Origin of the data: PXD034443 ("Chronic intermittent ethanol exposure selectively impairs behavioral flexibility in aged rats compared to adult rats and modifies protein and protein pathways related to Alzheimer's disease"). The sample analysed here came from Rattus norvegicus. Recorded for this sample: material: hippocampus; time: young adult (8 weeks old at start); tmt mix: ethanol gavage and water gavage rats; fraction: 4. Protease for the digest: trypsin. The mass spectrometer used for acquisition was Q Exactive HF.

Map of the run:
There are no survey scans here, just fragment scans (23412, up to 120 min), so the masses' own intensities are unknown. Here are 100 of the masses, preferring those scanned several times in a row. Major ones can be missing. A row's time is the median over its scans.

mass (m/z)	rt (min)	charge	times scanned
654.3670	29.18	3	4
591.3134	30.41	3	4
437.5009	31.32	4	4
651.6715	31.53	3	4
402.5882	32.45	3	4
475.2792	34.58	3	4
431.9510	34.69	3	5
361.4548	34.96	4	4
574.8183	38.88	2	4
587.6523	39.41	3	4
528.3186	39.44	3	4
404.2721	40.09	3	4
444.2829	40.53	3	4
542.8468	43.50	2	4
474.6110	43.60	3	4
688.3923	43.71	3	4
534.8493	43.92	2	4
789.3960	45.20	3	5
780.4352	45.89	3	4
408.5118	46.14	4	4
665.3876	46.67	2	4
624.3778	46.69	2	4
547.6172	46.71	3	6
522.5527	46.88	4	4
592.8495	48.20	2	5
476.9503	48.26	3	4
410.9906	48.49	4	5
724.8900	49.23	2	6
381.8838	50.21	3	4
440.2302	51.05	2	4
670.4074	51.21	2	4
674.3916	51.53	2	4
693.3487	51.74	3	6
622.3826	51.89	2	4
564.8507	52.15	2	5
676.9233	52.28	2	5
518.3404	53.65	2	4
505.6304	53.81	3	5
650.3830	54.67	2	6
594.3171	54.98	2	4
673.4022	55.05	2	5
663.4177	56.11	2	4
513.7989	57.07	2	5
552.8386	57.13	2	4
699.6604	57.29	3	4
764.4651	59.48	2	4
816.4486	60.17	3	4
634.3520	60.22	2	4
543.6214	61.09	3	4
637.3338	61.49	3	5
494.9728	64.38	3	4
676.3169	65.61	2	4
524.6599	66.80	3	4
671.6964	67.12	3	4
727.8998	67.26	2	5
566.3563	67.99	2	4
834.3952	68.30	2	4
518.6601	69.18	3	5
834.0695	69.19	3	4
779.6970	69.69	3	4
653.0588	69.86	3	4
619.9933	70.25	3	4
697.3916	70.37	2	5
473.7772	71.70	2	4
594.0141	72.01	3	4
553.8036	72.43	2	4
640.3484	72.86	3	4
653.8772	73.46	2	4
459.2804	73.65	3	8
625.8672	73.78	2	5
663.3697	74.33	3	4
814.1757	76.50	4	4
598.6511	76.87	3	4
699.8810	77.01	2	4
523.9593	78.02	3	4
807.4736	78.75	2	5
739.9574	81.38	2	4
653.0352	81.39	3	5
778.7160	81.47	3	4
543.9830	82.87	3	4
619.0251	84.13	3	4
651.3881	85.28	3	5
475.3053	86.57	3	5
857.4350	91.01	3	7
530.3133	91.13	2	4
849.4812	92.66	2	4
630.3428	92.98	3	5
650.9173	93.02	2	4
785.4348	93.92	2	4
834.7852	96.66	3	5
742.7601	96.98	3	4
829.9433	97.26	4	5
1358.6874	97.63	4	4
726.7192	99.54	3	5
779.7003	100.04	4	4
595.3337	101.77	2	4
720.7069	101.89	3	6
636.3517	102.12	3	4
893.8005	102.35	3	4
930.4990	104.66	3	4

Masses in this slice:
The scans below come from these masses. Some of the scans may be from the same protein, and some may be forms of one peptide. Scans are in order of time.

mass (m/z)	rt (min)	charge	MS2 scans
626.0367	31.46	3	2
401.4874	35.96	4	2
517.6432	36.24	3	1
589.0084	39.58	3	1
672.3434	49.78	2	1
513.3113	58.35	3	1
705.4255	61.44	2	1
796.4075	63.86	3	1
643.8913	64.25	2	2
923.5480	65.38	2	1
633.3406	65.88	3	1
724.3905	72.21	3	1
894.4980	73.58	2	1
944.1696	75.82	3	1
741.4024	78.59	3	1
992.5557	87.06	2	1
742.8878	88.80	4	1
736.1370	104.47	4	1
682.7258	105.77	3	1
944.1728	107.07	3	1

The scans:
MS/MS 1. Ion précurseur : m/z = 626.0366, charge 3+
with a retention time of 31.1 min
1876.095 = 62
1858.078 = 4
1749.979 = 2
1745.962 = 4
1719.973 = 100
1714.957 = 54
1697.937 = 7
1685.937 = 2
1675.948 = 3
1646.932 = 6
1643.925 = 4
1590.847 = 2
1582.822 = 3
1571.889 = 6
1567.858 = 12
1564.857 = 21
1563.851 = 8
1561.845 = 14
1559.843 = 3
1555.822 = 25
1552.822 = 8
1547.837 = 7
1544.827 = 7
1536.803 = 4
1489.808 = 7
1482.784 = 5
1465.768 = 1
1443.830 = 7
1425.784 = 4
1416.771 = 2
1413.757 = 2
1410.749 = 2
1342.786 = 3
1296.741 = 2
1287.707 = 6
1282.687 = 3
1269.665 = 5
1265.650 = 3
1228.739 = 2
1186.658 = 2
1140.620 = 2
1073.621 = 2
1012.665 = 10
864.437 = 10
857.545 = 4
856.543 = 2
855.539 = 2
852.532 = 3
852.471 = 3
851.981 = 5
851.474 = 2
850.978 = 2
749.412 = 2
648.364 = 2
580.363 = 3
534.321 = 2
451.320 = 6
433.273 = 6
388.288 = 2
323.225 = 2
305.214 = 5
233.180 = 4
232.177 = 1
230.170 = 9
Fragment annotation:
m/z 451.32: y1
m/z 580.36: y2
m/z 1012.67: y3
m/z 1228.74: y5
m/z 1342.79: y6
m/z 1443.83: y7
m/z 433.27: b1
m/z 534.32: b2
m/z 648.36: b3
m/z 749.41: b4
m/z 864.44: b5
m/z 1296.74: b6
m/z 1425.78: b7
m/z 1876.10: precursor
m/z 305.21: tag ion
Call: [TMTpro]-QTNTDK[TMTpro]EK[TMTpro]
Conf.: fairly confident

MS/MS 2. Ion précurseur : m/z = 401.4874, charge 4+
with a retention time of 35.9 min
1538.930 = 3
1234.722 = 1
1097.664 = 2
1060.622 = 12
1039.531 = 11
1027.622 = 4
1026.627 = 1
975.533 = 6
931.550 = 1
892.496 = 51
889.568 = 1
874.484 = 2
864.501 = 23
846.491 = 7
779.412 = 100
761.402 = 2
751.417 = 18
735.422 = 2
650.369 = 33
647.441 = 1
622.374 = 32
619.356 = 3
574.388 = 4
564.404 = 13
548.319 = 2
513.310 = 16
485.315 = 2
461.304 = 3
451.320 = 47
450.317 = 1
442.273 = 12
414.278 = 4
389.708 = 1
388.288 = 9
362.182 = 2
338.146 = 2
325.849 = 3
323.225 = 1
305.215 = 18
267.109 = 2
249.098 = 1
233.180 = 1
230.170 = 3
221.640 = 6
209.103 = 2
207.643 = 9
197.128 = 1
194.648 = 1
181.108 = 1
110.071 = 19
Fragment annotation:
m/z 451.32: y1
m/z 564.40: y2
m/z 442.27: b1
m/z 221.64: b1^2
m/z 513.31: b2
m/z 650.37: b3
m/z 779.41: b4
m/z 892.50: b5
m/z 1039.53: b6
m/z 647.44: y3-CH4SO
m/z 889.57: y5-CH4SO
m/z 1026.63: y6-CH4SO
m/z 1097.66: y7-CH4SO
m/z 761.40: b4-H2O
m/z 874.48: b5-H2O
m/z 975.53: b6-CH4SO
m/z 414.28: a1
m/z 485.32: a2
m/z 622.37: a3
m/z 751.42: a4
m/z 864.50: a5
m/z 181.11: int AH-CO
m/z 209.10: int AH
m/z 249.10: int HE-H2O
m/z 267.11: int HE
m/z 338.15: int AHE
m/z 110.07: imm. H
m/z 305.22: tag ion
Call: [TMTpro]-HAHELM[Oxidation]LK[TMTpro]
Conf.: confident

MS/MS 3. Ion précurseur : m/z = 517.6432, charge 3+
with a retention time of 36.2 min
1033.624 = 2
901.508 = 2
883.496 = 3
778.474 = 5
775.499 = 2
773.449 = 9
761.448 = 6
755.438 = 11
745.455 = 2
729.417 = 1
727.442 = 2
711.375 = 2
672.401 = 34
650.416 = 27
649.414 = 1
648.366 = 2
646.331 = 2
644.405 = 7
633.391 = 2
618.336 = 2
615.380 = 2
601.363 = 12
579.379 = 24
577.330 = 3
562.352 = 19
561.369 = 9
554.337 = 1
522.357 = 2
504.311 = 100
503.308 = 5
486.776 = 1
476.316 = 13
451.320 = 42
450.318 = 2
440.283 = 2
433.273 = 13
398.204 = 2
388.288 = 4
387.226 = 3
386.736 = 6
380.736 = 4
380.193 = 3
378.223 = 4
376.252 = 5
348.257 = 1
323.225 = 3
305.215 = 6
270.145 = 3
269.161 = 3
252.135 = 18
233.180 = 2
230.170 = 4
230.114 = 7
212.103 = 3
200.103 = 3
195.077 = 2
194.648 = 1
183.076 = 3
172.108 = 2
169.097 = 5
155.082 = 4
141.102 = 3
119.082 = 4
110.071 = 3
Fragment annotation:
m/z 451.32: y1
m/z 579.38: y2
m/z 650.42: y3
m/z 778.47: y4
m/z 376.25: b1
m/z 433.27: b2
m/z 504.31: b3
m/z 601.36: b4
m/z 672.40: b5
m/z 773.45: b6
m/z 901.51: b7
m/z 561.37: y2-H2O
m/z 562.35: y2-NH3
m/z 633.39: y3-NH3
m/z 761.45: y4-NH3
m/z 755.44: b6-H2O
m/z 883.50: b7-H2O
m/z 348.26: a1
m/z 476.32: a3
m/z 644.41: a5
m/z 745.46: a6
m/z 141.10: int AP-CO
m/z 169.10: int AP
m/z 172.11: int QA-CO
m/z 200.10: int QA
m/z 212.10: int TQ-H2O
m/z 230.11: int TQ
m/z 252.14: int PAT-H2O
m/z 270.15: int PAT
m/z 398.20: int PATQ
m/z 305.22: tag ion
Call: [TMTpro]-AGAPATQAQK[TMTpro]
Conf.: confident

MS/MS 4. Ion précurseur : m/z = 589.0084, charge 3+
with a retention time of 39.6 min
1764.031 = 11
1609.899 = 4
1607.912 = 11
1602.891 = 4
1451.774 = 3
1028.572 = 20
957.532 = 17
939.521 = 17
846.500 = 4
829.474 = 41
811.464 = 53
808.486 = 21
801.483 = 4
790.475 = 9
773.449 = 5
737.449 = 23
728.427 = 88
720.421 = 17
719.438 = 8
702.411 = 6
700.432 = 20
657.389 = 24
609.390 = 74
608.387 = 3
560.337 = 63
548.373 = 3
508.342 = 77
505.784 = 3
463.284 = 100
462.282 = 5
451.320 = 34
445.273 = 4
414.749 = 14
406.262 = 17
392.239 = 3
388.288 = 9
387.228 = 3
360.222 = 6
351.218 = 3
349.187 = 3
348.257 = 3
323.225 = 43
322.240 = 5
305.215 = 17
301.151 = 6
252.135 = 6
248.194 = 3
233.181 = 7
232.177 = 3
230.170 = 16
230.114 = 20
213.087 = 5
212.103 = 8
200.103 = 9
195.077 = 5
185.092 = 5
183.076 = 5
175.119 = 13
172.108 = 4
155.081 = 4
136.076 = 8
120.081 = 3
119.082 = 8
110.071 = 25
Fragment annotation:
m/z 451.32: y1
m/z 508.34: y2
m/z 609.39: y3
m/z 737.45: y4
m/z 808.49: y5
m/z 406.26: b1
m/z 463.28: b2
m/z 560.34: b3
m/z 657.39: b4
m/z 728.43: b5
m/z 829.47: b6
m/z 957.53: b7
m/z 1028.57: b8
m/z 719.44: y4-H2O
m/z 720.42: y4-NH3
m/z 360.22: y4-H2O^2
m/z 790.48: y5-H2O
m/z 445.27: b2-H2O
m/z 811.46: b6-H2O
m/z 939.52: b7-H2O
m/z 700.43: a5
m/z 801.48: a6
m/z 155.08: int GP
m/z 172.11: int QA-CO
m/z 200.10: int QA
m/z 212.10: int TQ-H2O
m/z 230.11: int TQ
m/z 252.14: int GPP
m/z 301.15: int ATQ
m/z 305.22: tag ion
Call: [TMTpro]-TGPPATQAQTGK[TMTpro]
Conf.: confident

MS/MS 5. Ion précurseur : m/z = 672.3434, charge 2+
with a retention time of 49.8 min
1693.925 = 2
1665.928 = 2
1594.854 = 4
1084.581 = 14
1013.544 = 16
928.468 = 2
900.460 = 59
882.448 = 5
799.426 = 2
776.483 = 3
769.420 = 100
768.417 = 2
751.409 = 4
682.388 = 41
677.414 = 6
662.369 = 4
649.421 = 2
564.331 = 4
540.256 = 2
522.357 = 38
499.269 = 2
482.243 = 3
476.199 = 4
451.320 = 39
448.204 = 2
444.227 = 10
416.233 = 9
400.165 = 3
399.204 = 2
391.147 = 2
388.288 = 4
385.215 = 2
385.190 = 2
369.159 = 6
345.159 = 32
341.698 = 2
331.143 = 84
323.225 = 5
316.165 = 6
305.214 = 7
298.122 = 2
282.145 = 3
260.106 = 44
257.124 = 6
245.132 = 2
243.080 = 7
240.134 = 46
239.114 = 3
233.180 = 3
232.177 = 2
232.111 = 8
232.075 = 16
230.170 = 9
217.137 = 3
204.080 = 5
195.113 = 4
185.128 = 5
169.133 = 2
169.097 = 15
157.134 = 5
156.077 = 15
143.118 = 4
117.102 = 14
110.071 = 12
Fragment annotation:
m/z 451.32: y1
m/z 522.36: y2
m/z 682.39: y3
m/z 769.42: y4
m/z 385.22: y4^2
m/z 900.46: y5
m/z 1013.54: y6
m/z 1084.58: y7
m/z 260.11: b2
m/z 331.14: b3
m/z 444.23: b4
m/z 751.41: y4-H2O
m/z 882.45: y5-H2O
m/z 232.11: a2
m/z 416.23: a4
m/z 157.13: int AL-CO
m/z 185.13: int AL
m/z 204.08: int C[Carbamidomethyl]A-CO
m/z 217.14: int LM-CO
m/z 232.08: int C[Carbamidomethyl]A
m/z 245.13: int LM
m/z 345.16: int C[Carbamidomethyl]AL
m/z 476.20: int C[Carbamidomethyl]ALM
m/z 305.21: tag ion
Call: VC[Carbamidomethyl]ALMSC[Carbamidomethyl]AK[TMTpro]
Conf.: confident

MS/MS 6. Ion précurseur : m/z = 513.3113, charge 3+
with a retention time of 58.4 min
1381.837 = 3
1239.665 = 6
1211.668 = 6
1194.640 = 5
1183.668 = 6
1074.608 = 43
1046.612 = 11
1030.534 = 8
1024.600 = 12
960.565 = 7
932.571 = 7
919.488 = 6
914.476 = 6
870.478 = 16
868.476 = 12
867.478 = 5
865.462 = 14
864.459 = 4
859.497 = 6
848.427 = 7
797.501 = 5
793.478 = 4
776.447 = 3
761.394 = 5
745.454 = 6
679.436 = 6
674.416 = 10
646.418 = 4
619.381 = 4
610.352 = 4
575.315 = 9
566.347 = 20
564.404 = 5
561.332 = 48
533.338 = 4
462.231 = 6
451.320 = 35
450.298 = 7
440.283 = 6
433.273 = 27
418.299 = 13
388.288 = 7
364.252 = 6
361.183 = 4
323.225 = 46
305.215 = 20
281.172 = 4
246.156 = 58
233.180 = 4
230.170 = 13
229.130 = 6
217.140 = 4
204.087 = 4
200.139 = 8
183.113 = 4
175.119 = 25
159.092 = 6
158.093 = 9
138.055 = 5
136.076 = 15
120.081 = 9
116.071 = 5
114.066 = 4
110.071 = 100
Fragment annotation:
m/z 451.32: y1
m/z 566.35: y2
m/z 679.44: y3
m/z 793.48: y4
m/z 433.27: b1
m/z 561.33: b2
m/z 674.42: b3
m/z 745.45: b4
m/z 859.50: b5
m/z 776.45: y4-NH3
m/z 960.57: y6-NH3
m/z 533.34: a2
m/z 646.42: a3
m/z 305.22: tag ion
Call: [TMTpro]-QQIANLDK[TMTpro]
Conf.: confident

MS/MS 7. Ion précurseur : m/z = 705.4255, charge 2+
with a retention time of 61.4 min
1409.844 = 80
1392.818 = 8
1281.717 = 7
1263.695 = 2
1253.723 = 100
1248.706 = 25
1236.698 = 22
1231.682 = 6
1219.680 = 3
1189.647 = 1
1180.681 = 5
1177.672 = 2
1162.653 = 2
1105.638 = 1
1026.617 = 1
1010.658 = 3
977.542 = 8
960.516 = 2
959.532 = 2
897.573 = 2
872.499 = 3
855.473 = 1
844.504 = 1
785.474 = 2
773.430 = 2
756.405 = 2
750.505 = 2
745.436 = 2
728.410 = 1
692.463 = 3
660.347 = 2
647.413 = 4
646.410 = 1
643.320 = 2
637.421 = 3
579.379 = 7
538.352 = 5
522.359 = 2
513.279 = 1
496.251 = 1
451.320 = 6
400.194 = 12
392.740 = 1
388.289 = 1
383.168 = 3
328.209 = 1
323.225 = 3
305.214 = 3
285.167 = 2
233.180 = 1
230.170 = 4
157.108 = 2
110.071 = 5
Fragment annotation:
m/z 451.32: y1
m/z 538.35: y2
m/z 637.42: y3
m/z 750.51: y4
m/z 897.57: y5
m/z 1010.66: y6
m/z 285.17: b2
m/z 400.19: b3
m/z 513.28: b4
m/z 660.35: b5
m/z 773.43: b6
m/z 872.50: b7
m/z 959.53: b8
m/z 383.17: b3-NH3
m/z 496.25: b4-NH3
m/z 643.32: b5-NH3
m/z 756.41: b6-NH3
m/z 855.47: b7-NH3
m/z 745.44: a6
m/z 844.50: a7
m/z 1409.84: precursor
m/z 305.21: tag ion
Call: RQDLFIVSK[TMTpro]
Conf.: confident

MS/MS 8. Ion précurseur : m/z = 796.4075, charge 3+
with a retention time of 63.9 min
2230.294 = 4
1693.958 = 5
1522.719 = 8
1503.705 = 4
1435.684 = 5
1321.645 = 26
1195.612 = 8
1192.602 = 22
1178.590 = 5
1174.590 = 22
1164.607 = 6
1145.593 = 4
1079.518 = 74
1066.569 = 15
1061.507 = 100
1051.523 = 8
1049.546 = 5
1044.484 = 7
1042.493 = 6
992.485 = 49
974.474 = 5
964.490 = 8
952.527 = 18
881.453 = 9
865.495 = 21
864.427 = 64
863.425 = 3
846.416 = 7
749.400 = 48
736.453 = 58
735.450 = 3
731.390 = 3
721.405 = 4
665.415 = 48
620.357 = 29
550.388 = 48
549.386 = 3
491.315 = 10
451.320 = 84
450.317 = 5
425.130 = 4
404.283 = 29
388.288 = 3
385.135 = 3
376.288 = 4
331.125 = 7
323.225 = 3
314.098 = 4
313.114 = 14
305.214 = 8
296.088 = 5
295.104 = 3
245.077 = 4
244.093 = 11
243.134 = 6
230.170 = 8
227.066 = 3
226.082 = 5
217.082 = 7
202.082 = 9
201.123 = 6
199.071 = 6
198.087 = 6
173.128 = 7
Fragment annotation:
m/z 451.32: y1
m/z 550.39: y2
m/z 665.42: y3
m/z 736.45: y4
m/z 865.50: y5
m/z 952.53: y6
m/z 1066.57: y7
m/z 1195.61: y8
m/z 404.28: b1
m/z 491.32: b2
m/z 620.36: b3
m/z 749.40: b4
m/z 864.43: b5
m/z 992.49: b6
m/z 1079.52: b7
m/z 1192.60: b8
m/z 1321.65: b9
m/z 1435.68: b10
m/z 1522.72: b11
m/z 1049.55: y7-NH3
m/z 1178.59: y8-NH3
m/z 731.39: b4-H2O
m/z 846.42: b5-H2O
m/z 974.47: b6-H2O
m/z 1061.51: b7-H2O
m/z 1174.59: b8-H2O
m/z 376.29: a1
m/z 721.41: a4
m/z 964.49: a6
m/z 1051.52: a7
m/z 1164.61: a8
m/z 173.13: int SL-CO
m/z 199.07: int SE-H2O
m/z 201.12: int SL
m/z 202.08: int NS
m/z 217.08: int SE
m/z 227.07: int ED-H2O
m/z 243.13: int LE
m/z 244.09: int DQ
m/z 245.08: int ED
m/z 313.11: int DQS-H2O
m/z 331.13: int DQS
m/z 305.21: tag ion
Call: [TMTpro]-VSEEDQSLENSEADVK[TMTpro]
Conf.: confident

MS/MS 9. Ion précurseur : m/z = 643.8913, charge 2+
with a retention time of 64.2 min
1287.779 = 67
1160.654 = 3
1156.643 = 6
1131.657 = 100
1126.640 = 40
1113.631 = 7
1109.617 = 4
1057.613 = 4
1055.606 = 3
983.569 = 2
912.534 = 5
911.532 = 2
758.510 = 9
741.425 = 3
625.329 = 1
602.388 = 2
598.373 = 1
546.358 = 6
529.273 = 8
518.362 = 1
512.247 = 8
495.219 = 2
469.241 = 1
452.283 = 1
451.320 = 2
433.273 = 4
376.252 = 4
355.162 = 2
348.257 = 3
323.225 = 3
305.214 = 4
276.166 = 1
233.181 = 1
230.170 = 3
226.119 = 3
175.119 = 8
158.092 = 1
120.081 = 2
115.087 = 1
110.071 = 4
Fragment annotation:
m/z 175.12: y1
m/z 529.27: y4
m/z 741.43: y6
m/z 911.53: y8
m/z 376.25: b1
m/z 433.27: b2
m/z 546.36: b3
m/z 758.51: b5
m/z 158.09: y1-NH3
m/z 512.25: y4-NH3
m/z 625.33: y5-NH3
m/z 348.26: a1
m/z 518.36: a3
m/z 305.21: tag ion
Call: [TMTpro]-AGLVIPQER
Conf.: confident

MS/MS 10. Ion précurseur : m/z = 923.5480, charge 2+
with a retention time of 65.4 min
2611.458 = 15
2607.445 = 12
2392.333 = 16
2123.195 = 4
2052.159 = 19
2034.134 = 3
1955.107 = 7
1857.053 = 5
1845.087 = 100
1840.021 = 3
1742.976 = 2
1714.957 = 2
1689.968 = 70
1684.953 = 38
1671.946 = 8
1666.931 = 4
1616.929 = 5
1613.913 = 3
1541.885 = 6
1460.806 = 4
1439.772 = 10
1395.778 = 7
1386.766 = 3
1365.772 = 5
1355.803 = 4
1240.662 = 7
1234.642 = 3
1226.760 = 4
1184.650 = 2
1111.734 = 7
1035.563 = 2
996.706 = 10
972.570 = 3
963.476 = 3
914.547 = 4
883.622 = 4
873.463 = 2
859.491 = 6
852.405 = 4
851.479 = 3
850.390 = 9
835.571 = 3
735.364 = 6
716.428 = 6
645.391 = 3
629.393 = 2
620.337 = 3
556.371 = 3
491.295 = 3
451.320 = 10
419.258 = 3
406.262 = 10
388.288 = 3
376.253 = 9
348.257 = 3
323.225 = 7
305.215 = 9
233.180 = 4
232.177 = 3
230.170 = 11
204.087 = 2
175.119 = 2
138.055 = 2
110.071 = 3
Fragment annotation:
m/z 451.32: y1
m/z 883.62: y2
m/z 996.71: y3
m/z 1111.73: y4
m/z 556.37: y4^2
m/z 1226.76: y5
m/z 1355.80: y6
m/z 491.30: b1
m/z 620.34: b2
m/z 735.36: b3
m/z 850.39: b4
m/z 963.48: b5
m/z 1395.78: b6
m/z 914.55: precursor-H2O^2
m/z 305.22: tag ion
Call: [TMTpro]-WEDDLK[TMTpro]K[TMTpro]
Conf.: fairly confident

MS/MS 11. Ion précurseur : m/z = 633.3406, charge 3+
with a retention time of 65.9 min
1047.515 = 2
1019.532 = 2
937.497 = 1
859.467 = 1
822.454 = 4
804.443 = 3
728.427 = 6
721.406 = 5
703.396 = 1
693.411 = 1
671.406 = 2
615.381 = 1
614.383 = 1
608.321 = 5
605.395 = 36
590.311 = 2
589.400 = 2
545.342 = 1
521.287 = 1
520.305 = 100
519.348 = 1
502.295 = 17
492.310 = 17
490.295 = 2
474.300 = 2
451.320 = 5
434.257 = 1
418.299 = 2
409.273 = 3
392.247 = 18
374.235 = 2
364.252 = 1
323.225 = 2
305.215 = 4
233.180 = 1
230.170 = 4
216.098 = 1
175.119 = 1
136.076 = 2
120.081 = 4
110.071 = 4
Fragment annotation:
m/z 451.32: y1
m/z 614.38: y2
m/z 671.41: y3
m/z 728.43: y4
m/z 859.47: y5
m/z 434.26: b1
m/z 521.29: b2
m/z 608.32: b3
m/z 721.41: b4
m/z 822.45: b5
m/z 590.31: b3-H2O
m/z 703.40: b4-H2O
m/z 804.44: b5-H2O
m/z 1019.53: b7-H2O
m/z 693.41: a4
m/z 136.08: imm. Y
m/z 305.22: tag ion
m/z 615.38: y2 iso1
Call: [TMTpro]-ESSLTNTMGGYK[TMTpro] at M+2
Conf.: fairly confident

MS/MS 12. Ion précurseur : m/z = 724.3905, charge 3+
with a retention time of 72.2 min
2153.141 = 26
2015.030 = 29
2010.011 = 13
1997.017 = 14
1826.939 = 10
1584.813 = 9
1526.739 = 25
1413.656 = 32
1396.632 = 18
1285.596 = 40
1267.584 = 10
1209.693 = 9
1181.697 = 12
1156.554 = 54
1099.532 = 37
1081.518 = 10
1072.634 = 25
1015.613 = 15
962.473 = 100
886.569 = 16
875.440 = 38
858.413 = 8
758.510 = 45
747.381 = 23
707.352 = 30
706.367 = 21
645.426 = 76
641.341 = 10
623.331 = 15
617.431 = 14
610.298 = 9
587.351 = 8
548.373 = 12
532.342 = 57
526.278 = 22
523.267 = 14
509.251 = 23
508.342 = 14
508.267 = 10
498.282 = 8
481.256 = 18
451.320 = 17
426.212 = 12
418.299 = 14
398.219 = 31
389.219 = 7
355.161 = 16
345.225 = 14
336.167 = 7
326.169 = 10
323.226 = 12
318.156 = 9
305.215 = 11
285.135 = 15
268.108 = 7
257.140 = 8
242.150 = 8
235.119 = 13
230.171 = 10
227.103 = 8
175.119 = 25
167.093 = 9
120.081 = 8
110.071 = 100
Fragment annotation:
m/z 175.12: y1
m/z 345.23: y3
m/z 587.35: y5
m/z 747.38: y6
m/z 875.44: y7
m/z 962.47: y8
m/z 1099.53: y9
m/z 1156.55: y10
m/z 1285.60: y11
m/z 1413.66: y12
m/z 1526.74: y13
m/z 418.30: b1
m/z 532.34: b2
m/z 645.43: b3
m/z 758.51: b4
m/z 886.57: b5
m/z 1015.61: b6
m/z 1072.63: b7
m/z 1209.69: b8
m/z 1584.81: b11
m/z 1826.94: b13
m/z 858.41: y7-NH3
m/z 1081.52: y9-H2O
m/z 1267.58: y11-H2O
m/z 1396.63: y12-NH3
m/z 617.43: a3
m/z 1181.70: a8
m/z 242.15: int LQ
m/z 110.07: imm. H
m/z 305.22: tag ion
Call: [TMTpro]-LNILQEGHSQC[Carbamidomethyl]LEAVR
Conf.: confident

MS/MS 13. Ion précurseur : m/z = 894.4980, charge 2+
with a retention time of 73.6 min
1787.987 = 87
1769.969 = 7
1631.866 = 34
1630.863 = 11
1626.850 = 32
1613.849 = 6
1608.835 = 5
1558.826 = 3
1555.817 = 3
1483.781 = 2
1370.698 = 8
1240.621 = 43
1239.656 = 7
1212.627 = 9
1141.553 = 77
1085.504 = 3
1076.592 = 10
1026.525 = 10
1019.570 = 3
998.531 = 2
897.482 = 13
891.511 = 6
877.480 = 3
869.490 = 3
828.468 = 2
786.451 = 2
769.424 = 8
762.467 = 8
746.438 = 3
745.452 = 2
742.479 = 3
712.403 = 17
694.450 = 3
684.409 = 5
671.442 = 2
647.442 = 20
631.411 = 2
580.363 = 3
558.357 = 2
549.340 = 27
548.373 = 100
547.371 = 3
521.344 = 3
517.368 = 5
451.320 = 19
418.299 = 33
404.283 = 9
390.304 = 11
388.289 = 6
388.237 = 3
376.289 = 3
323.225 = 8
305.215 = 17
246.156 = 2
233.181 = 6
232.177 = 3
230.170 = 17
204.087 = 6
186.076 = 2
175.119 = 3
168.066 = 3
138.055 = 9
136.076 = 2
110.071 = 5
Fragment annotation:
m/z 451.32: y1
m/z 548.37: y2
m/z 647.44: y3
m/z 762.47: y4
m/z 891.51: y5
m/z 1019.57: y6
m/z 1076.59: y7
m/z 1239.66: y8
m/z 1370.70: y9
m/z 418.30: b1
m/z 549.34: b2
m/z 712.40: b3
m/z 769.42: b4
m/z 897.48: b5
m/z 1026.53: b6
m/z 1141.55: b7
m/z 1240.62: b8
m/z 390.30: a1
m/z 521.34: a2
m/z 684.41: a3
m/z 869.49: a5
m/z 998.53: a6
m/z 1212.63: a8
m/z 1787.99: precursor
m/z 136.08: imm. Y
m/z 305.22: tag ion
Call: [TMTpro]-LMYGQEDVPK[TMTpro]
Conf.: confident

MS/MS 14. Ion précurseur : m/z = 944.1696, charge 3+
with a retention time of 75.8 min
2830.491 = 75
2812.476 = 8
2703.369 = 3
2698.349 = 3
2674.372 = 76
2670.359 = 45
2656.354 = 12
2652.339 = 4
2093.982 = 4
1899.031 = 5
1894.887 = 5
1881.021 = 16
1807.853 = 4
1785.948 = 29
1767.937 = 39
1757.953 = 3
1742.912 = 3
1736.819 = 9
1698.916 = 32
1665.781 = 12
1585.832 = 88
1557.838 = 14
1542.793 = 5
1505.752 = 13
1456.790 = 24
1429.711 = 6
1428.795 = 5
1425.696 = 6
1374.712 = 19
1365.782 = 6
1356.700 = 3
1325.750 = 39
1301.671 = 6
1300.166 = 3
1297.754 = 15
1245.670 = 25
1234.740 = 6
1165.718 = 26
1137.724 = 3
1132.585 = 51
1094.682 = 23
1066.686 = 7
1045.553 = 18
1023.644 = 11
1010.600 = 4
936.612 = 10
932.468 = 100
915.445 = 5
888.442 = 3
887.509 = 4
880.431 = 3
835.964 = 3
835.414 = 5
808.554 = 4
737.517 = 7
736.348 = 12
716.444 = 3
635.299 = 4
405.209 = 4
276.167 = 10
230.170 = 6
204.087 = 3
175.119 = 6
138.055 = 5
Fragment annotation:
m/z 175.12: y1
m/z 276.17: y2
m/z 405.21: y3
m/z 635.30: y5
m/z 736.35: y6
m/z 835.41: y7
m/z 932.47: y8
m/z 1045.55: y9
m/z 1132.59: y10
m/z 1245.67: y11
m/z 1374.71: y12
m/z 1505.75: y13
m/z 1665.78: y14
m/z 1736.82: y15
m/z 1807.85: y16
m/z 1894.89: y17
m/z 2093.98: y19
m/z 737.52: b1
m/z 808.55: b2
m/z 936.61: b3
m/z 1023.64: b4
m/z 1094.68: b5
m/z 1165.72: b6
m/z 1325.75: b7
m/z 1456.79: b8
m/z 1585.83: b9
m/z 1698.92: b10
m/z 1785.95: b11
m/z 1899.03: b12
m/z 915.45: y8-NH3
m/z 1356.70: y12-H2O
m/z 1767.94: b11-H2O
m/z 1881.02: b12-H2O
m/z 1066.69: a5
m/z 1137.72: a6
m/z 1297.75: a7
m/z 1428.80: a8
m/z 1557.84: a9
m/z 1757.95: a11
m/z 2830.49: precursor
Call: [TMTpro]-K[TMTpro]AQSAAC[Carbamidomethyl]MEISLPVTTEETR
Conf.: confident

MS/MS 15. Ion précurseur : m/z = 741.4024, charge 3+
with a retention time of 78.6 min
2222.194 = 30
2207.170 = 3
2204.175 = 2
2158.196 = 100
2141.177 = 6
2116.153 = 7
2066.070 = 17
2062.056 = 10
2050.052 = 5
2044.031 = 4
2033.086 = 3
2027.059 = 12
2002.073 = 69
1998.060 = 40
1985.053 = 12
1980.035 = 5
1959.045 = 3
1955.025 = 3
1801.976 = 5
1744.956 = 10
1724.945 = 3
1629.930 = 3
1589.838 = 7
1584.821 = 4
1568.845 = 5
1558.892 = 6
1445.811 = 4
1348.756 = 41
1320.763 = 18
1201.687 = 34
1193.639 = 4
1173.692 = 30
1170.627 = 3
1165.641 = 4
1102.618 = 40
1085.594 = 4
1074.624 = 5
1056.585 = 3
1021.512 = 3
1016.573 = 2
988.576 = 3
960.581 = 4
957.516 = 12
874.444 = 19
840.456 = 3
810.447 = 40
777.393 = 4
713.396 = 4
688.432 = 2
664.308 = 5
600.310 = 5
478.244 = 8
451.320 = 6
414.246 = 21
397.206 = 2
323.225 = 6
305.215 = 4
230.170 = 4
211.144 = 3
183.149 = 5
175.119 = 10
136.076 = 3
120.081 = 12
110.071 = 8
Fragment annotation:
m/z 175.12: y1
m/z 478.24: y4
m/z 664.31: y6
m/z 777.39: y7
m/z 874.44: y8
m/z 1021.51: y9
m/z 988.58: b6
m/z 1102.62: b7
m/z 1201.69: b8
m/z 1348.76: b9
m/z 1445.81: b10
m/z 1558.89: b11
m/z 1629.93: b12
m/z 1744.96: b13
m/z 1801.98: b14
m/z 414.25: y4-CH4SO
m/z 600.31: y6-CH4SO
m/z 713.40: y7-CH4SO
m/z 810.45: y8-CH4SO
m/z 957.52: y9-CH4SO
m/z 1056.59: y10-CH4SO
m/z 1170.63: y11-CH4SO
m/z 1568.85: y15-CH4SO
m/z 1724.95: y16-CH4SO
m/z 1085.59: b7-NH3
m/z 960.58: a6
m/z 1074.62: a7
m/z 1173.69: a8
m/z 1320.76: a9
m/z 2222.19: precursor
m/z 397.21: int PLAD
m/z 120.08: imm. F
m/z 305.22: tag ion
Call: [TMTpro]-ERPTSLNVFPLADGM[Oxidation]VR
Conf.: confident

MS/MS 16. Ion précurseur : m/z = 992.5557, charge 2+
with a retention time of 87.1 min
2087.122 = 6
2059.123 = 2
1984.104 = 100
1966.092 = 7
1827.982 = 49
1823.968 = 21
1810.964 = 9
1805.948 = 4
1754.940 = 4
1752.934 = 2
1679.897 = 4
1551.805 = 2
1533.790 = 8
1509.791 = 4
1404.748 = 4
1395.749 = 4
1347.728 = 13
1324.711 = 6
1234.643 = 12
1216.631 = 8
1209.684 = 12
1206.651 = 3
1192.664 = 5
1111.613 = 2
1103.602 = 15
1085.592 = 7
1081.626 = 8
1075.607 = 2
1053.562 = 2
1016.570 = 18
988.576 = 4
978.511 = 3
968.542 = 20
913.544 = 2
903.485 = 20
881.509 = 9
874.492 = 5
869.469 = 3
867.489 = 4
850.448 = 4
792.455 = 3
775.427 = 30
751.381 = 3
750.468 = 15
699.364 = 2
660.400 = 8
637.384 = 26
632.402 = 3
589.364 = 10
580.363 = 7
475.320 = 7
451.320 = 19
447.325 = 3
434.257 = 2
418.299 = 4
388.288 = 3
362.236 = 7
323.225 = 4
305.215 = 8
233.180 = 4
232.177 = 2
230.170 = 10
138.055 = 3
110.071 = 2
Fragment annotation:
m/z 451.32: y1
m/z 580.36: y2
m/z 637.38: y3
m/z 750.47: y4
m/z 881.51: y5
m/z 968.54: y6
m/z 1081.63: y7
m/z 1209.68: y8
m/z 1324.71: y9
m/z 1395.75: y10
m/z 1509.79: y11
m/z 362.24: b1
m/z 475.32: b2
m/z 589.36: b3
m/z 660.40: b4
m/z 775.43: b5
m/z 903.49: b6
m/z 1016.57: b7
m/z 1103.60: b8
m/z 1234.64: b9
m/z 1347.73: b10
m/z 1404.75: b11
m/z 1533.79: b12
m/z 1192.66: y8-NH3
m/z 1085.59: b8-H2O
m/z 1216.63: b9-H2O
m/z 447.33: a2
m/z 632.40: a4
m/z 988.58: a7
m/z 1075.61: a8
m/z 1206.65: a9
m/z 1984.10: precursor
m/z 305.22: tag ion
Call: [TMTpro]-GLNADQLSMLGEK[TMTpro]
Conf.: confident

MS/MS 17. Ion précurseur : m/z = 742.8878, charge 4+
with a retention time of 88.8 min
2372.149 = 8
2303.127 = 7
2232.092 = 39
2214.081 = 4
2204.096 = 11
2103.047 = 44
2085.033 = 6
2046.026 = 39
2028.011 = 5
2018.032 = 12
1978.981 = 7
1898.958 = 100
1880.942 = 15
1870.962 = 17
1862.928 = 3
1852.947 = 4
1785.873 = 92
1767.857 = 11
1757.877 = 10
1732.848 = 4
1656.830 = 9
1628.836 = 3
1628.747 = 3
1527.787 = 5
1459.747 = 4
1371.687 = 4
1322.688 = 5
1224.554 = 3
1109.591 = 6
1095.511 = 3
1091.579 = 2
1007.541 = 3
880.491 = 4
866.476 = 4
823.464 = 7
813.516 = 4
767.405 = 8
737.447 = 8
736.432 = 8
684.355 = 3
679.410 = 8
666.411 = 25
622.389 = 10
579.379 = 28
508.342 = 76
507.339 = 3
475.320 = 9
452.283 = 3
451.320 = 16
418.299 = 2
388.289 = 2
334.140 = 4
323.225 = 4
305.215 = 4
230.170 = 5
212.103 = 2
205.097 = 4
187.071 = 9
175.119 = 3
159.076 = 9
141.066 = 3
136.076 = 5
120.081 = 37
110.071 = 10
Fragment annotation:
m/z 451.32: y1
m/z 508.34: y2
m/z 579.38: y3
m/z 666.41: y4
m/z 737.45: y5
m/z 475.32: b2
m/z 622.39: b3
m/z 679.41: b4
m/z 736.43: b5
m/z 823.46: b6
m/z 880.49: b7
m/z 1109.59: b9
m/z 1371.69: b11
m/z 1527.79: b12
m/z 1656.83: b13
m/z 1785.87: b14
m/z 1898.96: b15
m/z 2046.03: b16
m/z 2103.05: b17
m/z 2232.09: b18
m/z 2303.13: b19
m/z 1091.58: b9-H2O
m/z 1767.86: b14-H2O
m/z 1880.94: b15-H2O
m/z 2028.01: b16-H2O
m/z 2085.03: b17-H2O
m/z 2214.08: b18-H2O
m/z 2372.15: b20-H2O
m/z 1628.84: a13
m/z 1757.88: a14
m/z 1870.96: a15
m/z 2018.03: a16
m/z 2204.10: a18
m/z 141.07: int AS-H2O
m/z 159.08: int AS
m/z 187.07: int GE
m/z 205.10: int FG
m/z 334.14: int FGE
m/z 120.08: imm. F
m/z 305.22: tag ion
Call: [TMTpro]-GLFGGSGQTFDREELFGEASAGK[TMTpro]
Conf.: confident

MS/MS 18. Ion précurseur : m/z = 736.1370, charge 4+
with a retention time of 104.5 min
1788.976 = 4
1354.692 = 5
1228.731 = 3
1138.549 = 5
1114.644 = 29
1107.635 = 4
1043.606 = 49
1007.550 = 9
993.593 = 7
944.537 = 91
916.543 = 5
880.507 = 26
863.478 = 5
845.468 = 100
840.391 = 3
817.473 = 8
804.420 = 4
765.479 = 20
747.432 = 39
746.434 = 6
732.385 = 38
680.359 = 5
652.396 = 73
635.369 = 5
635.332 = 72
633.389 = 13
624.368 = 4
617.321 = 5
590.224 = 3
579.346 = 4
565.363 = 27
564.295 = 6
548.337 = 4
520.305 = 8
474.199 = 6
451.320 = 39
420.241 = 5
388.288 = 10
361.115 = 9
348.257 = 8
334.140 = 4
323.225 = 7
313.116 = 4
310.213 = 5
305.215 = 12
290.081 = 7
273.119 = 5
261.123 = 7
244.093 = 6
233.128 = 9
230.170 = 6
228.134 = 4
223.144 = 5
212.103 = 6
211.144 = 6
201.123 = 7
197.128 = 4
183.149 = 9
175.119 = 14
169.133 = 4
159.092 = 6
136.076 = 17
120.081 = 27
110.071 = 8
Fragment annotation:
m/z 451.32: y1
m/z 565.36: y2
m/z 652.40: y3
m/z 765.48: y4
m/z 880.51: y5
m/z 993.59: y6
m/z 1107.64: y7
m/z 1354.69: y9
m/z 420.24: b1
m/z 564.30: b3
m/z 635.33: b4
m/z 732.39: b5
m/z 845.47: b6
m/z 944.54: b7
m/z 1043.61: b8
m/z 1114.64: b9
m/z 548.34: y2-NH3
m/z 635.37: y3-NH3
m/z 863.48: y5-NH3
m/z 617.32: b4-H2O
m/z 817.47: a6
m/z 916.54: a7
m/z 183.15: int PI-CO
m/z 201.12: int IS
m/z 211.14: int PI
m/z 228.13: int NL
m/z 290.08: int C[Carbamidomethyl]E
m/z 310.21: int PIV
m/z 361.12: int C[Carbamidomethyl]EA
m/z 474.20: int ALC[Carbamidomethyl]E
m/z 305.22: tag ion
Call: [TMTpro]-DGSAPIVVALC[Carbamidomethyl]EASC[Carbamidomethyl]NLDISNK[TMTpro]
Conf.: confident

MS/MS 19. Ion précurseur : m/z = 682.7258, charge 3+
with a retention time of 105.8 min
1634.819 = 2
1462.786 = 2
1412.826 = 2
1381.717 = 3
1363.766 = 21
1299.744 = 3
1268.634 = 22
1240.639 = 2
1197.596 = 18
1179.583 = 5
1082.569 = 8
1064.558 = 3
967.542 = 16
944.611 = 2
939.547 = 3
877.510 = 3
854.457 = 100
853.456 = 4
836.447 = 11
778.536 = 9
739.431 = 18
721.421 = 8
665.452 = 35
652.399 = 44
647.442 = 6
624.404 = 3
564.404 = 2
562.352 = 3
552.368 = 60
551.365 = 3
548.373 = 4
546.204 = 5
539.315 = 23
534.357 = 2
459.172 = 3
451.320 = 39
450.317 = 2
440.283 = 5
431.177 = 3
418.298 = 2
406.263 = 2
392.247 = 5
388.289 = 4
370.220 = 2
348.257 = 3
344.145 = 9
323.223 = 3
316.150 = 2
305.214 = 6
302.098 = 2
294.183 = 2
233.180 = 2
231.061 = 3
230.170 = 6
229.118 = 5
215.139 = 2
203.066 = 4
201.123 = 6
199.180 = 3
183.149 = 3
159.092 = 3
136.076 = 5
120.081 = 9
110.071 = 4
Fragment annotation:
m/z 451.32: y1
m/z 552.37: y2
m/z 665.45: y3
m/z 778.54: y4
m/z 392.25: b1
m/z 539.32: b2
m/z 652.40: b3
m/z 739.43: b4
m/z 854.46: b5
m/z 967.54: b6
m/z 1082.57: b7
m/z 1197.60: b8
m/z 1268.63: b9
m/z 1381.72: b10
m/z 534.36: y2-H2O
m/z 647.44: y3-H2O
m/z 721.42: b4-H2O
m/z 836.45: b5-H2O
m/z 1064.56: b7-H2O
m/z 1179.58: b8-H2O
m/z 624.40: a3
m/z 939.55: a6
m/z 1240.64: a9
m/z 201.12: int LS
m/z 203.07: int SD
m/z 215.14: int LT
m/z 229.12: int DI
m/z 231.06: int DD
m/z 302.10: int DDA
m/z 316.15: int LSD
m/z 344.15: int DID
m/z 431.18: int SDID
m/z 459.17: int DIDD
m/z 120.08: imm. F
m/z 305.21: tag ion
Call: [TMTpro]-SFLSDIDDALLTK[TMTpro]
Conf.: confident

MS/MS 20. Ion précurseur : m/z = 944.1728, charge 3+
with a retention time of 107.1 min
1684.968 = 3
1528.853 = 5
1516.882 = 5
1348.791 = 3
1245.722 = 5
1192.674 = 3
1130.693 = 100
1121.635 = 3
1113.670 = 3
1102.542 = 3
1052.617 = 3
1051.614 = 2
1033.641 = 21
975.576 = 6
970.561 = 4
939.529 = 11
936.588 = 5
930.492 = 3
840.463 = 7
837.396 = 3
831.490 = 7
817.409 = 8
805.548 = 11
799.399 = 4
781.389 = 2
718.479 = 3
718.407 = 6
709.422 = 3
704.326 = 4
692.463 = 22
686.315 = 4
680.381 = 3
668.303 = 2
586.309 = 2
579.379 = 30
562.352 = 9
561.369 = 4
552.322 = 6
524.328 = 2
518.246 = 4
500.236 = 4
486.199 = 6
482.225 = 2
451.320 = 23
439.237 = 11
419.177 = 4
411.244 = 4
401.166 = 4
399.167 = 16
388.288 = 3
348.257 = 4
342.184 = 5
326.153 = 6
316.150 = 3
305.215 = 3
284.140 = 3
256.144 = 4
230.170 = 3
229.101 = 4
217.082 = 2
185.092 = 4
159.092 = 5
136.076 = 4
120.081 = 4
Fragment annotation:
m/z 451.32: y1
m/z 579.38: y2
m/z 692.46: y3
m/z 805.55: y4
m/z 936.59: y5
m/z 1033.64: y6
m/z 1130.69: y7
m/z 1245.72: y8
m/z 1528.85: y10
m/z 419.18: b4
m/z 518.25: b5
m/z 704.33: b6
m/z 817.41: b7
m/z 930.49: b8
m/z 1102.54: b10
m/z 561.37: y2-H2O
m/z 562.35: y2-NH3
m/z 1113.67: y7-NH3
m/z 185.09: b2-H2O
m/z 401.17: b4-H2O
m/z 500.24: b5-H2O
m/z 686.32: b6-H2O
m/z 799.40: b7-H2O
m/z 217.08: int SE
m/z 229.10: int PM
m/z 256.14: int PW-CO
m/z 284.14: int PW
m/z 316.15: int SEV
m/z 326.15: int PPM
m/z 342.18: int PML
m/z 399.17: int PWD
m/z 439.24: int PPML
m/z 486.20: int SPWD
m/z 552.32: int PPMLI
m/z 680.38: int PPMLIQ
m/z 159.09: imm. W
m/z 305.22: tag ion
Call: TTSEVWLIDGLSPWDPPMLIQK[TMTpro]
Conf.: confident

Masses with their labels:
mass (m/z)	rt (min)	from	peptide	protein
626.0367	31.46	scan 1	[TMTpro]-QTNTDK[TMTpro]EK[TMTpro]	Thrap3
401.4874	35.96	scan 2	[TMTpro]-HAHELM[Oxidation]LK[TMTpro]	Stxbp5l
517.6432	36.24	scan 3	[TMTpro]-AGAPATQAQK[TMTpro]	Treacher Collins Franceschetti syndrome 1, homolog (Predicted), isoform CRA_a (A6IXE0)
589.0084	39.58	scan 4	[TMTpro]-TGPPATQAQTGK[TMTpro]	Treacher Collins Franceschetti syndrome 1, homolog (Predicted), isoform CRA_a (A6IXE0)
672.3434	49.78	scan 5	VC[Carbamidomethyl]ALMSC[Carbamidomethyl]AK[TMTpro]	Akr1b1
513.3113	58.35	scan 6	[TMTpro]-QQIANLDK[TMTpro]	Usp39
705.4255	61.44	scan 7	RQDLFIVSK[TMTpro]	Akr1b1
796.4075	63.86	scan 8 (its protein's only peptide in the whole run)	[TMTpro]-VSEEDQSLENSEADVK[TMTpro]	Abca2 (rests on one peptide)
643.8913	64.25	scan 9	[TMTpro]-AGLVIPQER	Mrpl45
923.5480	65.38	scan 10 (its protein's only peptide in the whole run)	[TMTpro]-WEDDLK[TMTpro]K[TMTpro]	Ppp1r12a (rests on one peptide)
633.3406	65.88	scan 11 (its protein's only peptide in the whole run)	[TMTpro]-ESSLTNTMGGYK[TMTpro] at M+2	Dapk1 (rests on one peptide)
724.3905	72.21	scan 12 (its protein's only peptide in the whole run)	[TMTpro]-LNILQEGHSQC[Carbamidomethyl]LEAVR	Ankrd54 (rests on one peptide)
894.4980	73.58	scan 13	[TMTpro]-LMYGQEDVPK[TMTpro]	Mrpl45
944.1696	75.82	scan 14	[TMTpro]-K[TMTpro]AQSAAC[Carbamidomethyl]MEISLPVTTEETR	Stxbp5l
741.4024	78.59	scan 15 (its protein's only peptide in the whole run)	[TMTpro]-ERPTSLNVFPLADGM[Oxidation]VR	Mapk8ip3 (rests on one peptide)
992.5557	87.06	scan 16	[TMTpro]-GLNADQLSMLGEK[TMTpro]	Stat1
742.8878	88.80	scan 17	[TMTpro]-GLFGGSGQTFDREELFGEASAGK[TMTpro]	Stxbp5l
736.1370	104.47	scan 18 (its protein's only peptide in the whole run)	[TMTpro]-DGSAPIVVALC[Carbamidomethyl]EASC[Carbamidomethyl]NLDISNK[TMTpro]	Dapk1 (rests on one peptide)
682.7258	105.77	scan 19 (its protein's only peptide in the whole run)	[TMTpro]-SFLSDIDDALLTK[TMTpro]	Arap2 (rests on one peptide)
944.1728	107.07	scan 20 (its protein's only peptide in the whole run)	TTSEVWLIDGLSPWDPPMLIQK[TMTpro]	Prepl (rests on one peptide)

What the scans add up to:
- Scans 2, 14 and 17: 3 peptides of Syntaxin binding protein 5L (Stxbp5l, D3ZU84). These scans cover residues 789-808, 1084-1106 and 1169-1176 of its 1185 residues.
- Scans 3 and 4: 2 peptides of Treacher Collins Franceschetti syndrome 1, homolog (Predicted), isoform CRA_a (Tcof1_predicted, A6IXE0). These scans cover residues 736-745 and 805-816 of its 1395 residues.
- Scans 5 and 7: 2 peptides of Aldo-keto reductase family 1 member B1 (Akr1b1, P07943). These scans cover residues 70-78 and 298-306 of its 316 residues.
- Scans 9 and 13: 2 peptides of Large ribosomal subunit protein mL45 (Mrpl45, A0A8I5ZTB9). These scans cover residues 63-71 and 219-228 of its 308 residues.
- Scans 11 and 18: 2 peptides of Death-associated protein kinase 1 (Dapk1, A0A0G2K5V8). These scans cover residues 587-608 and 1265-1276 of its 1442 residues.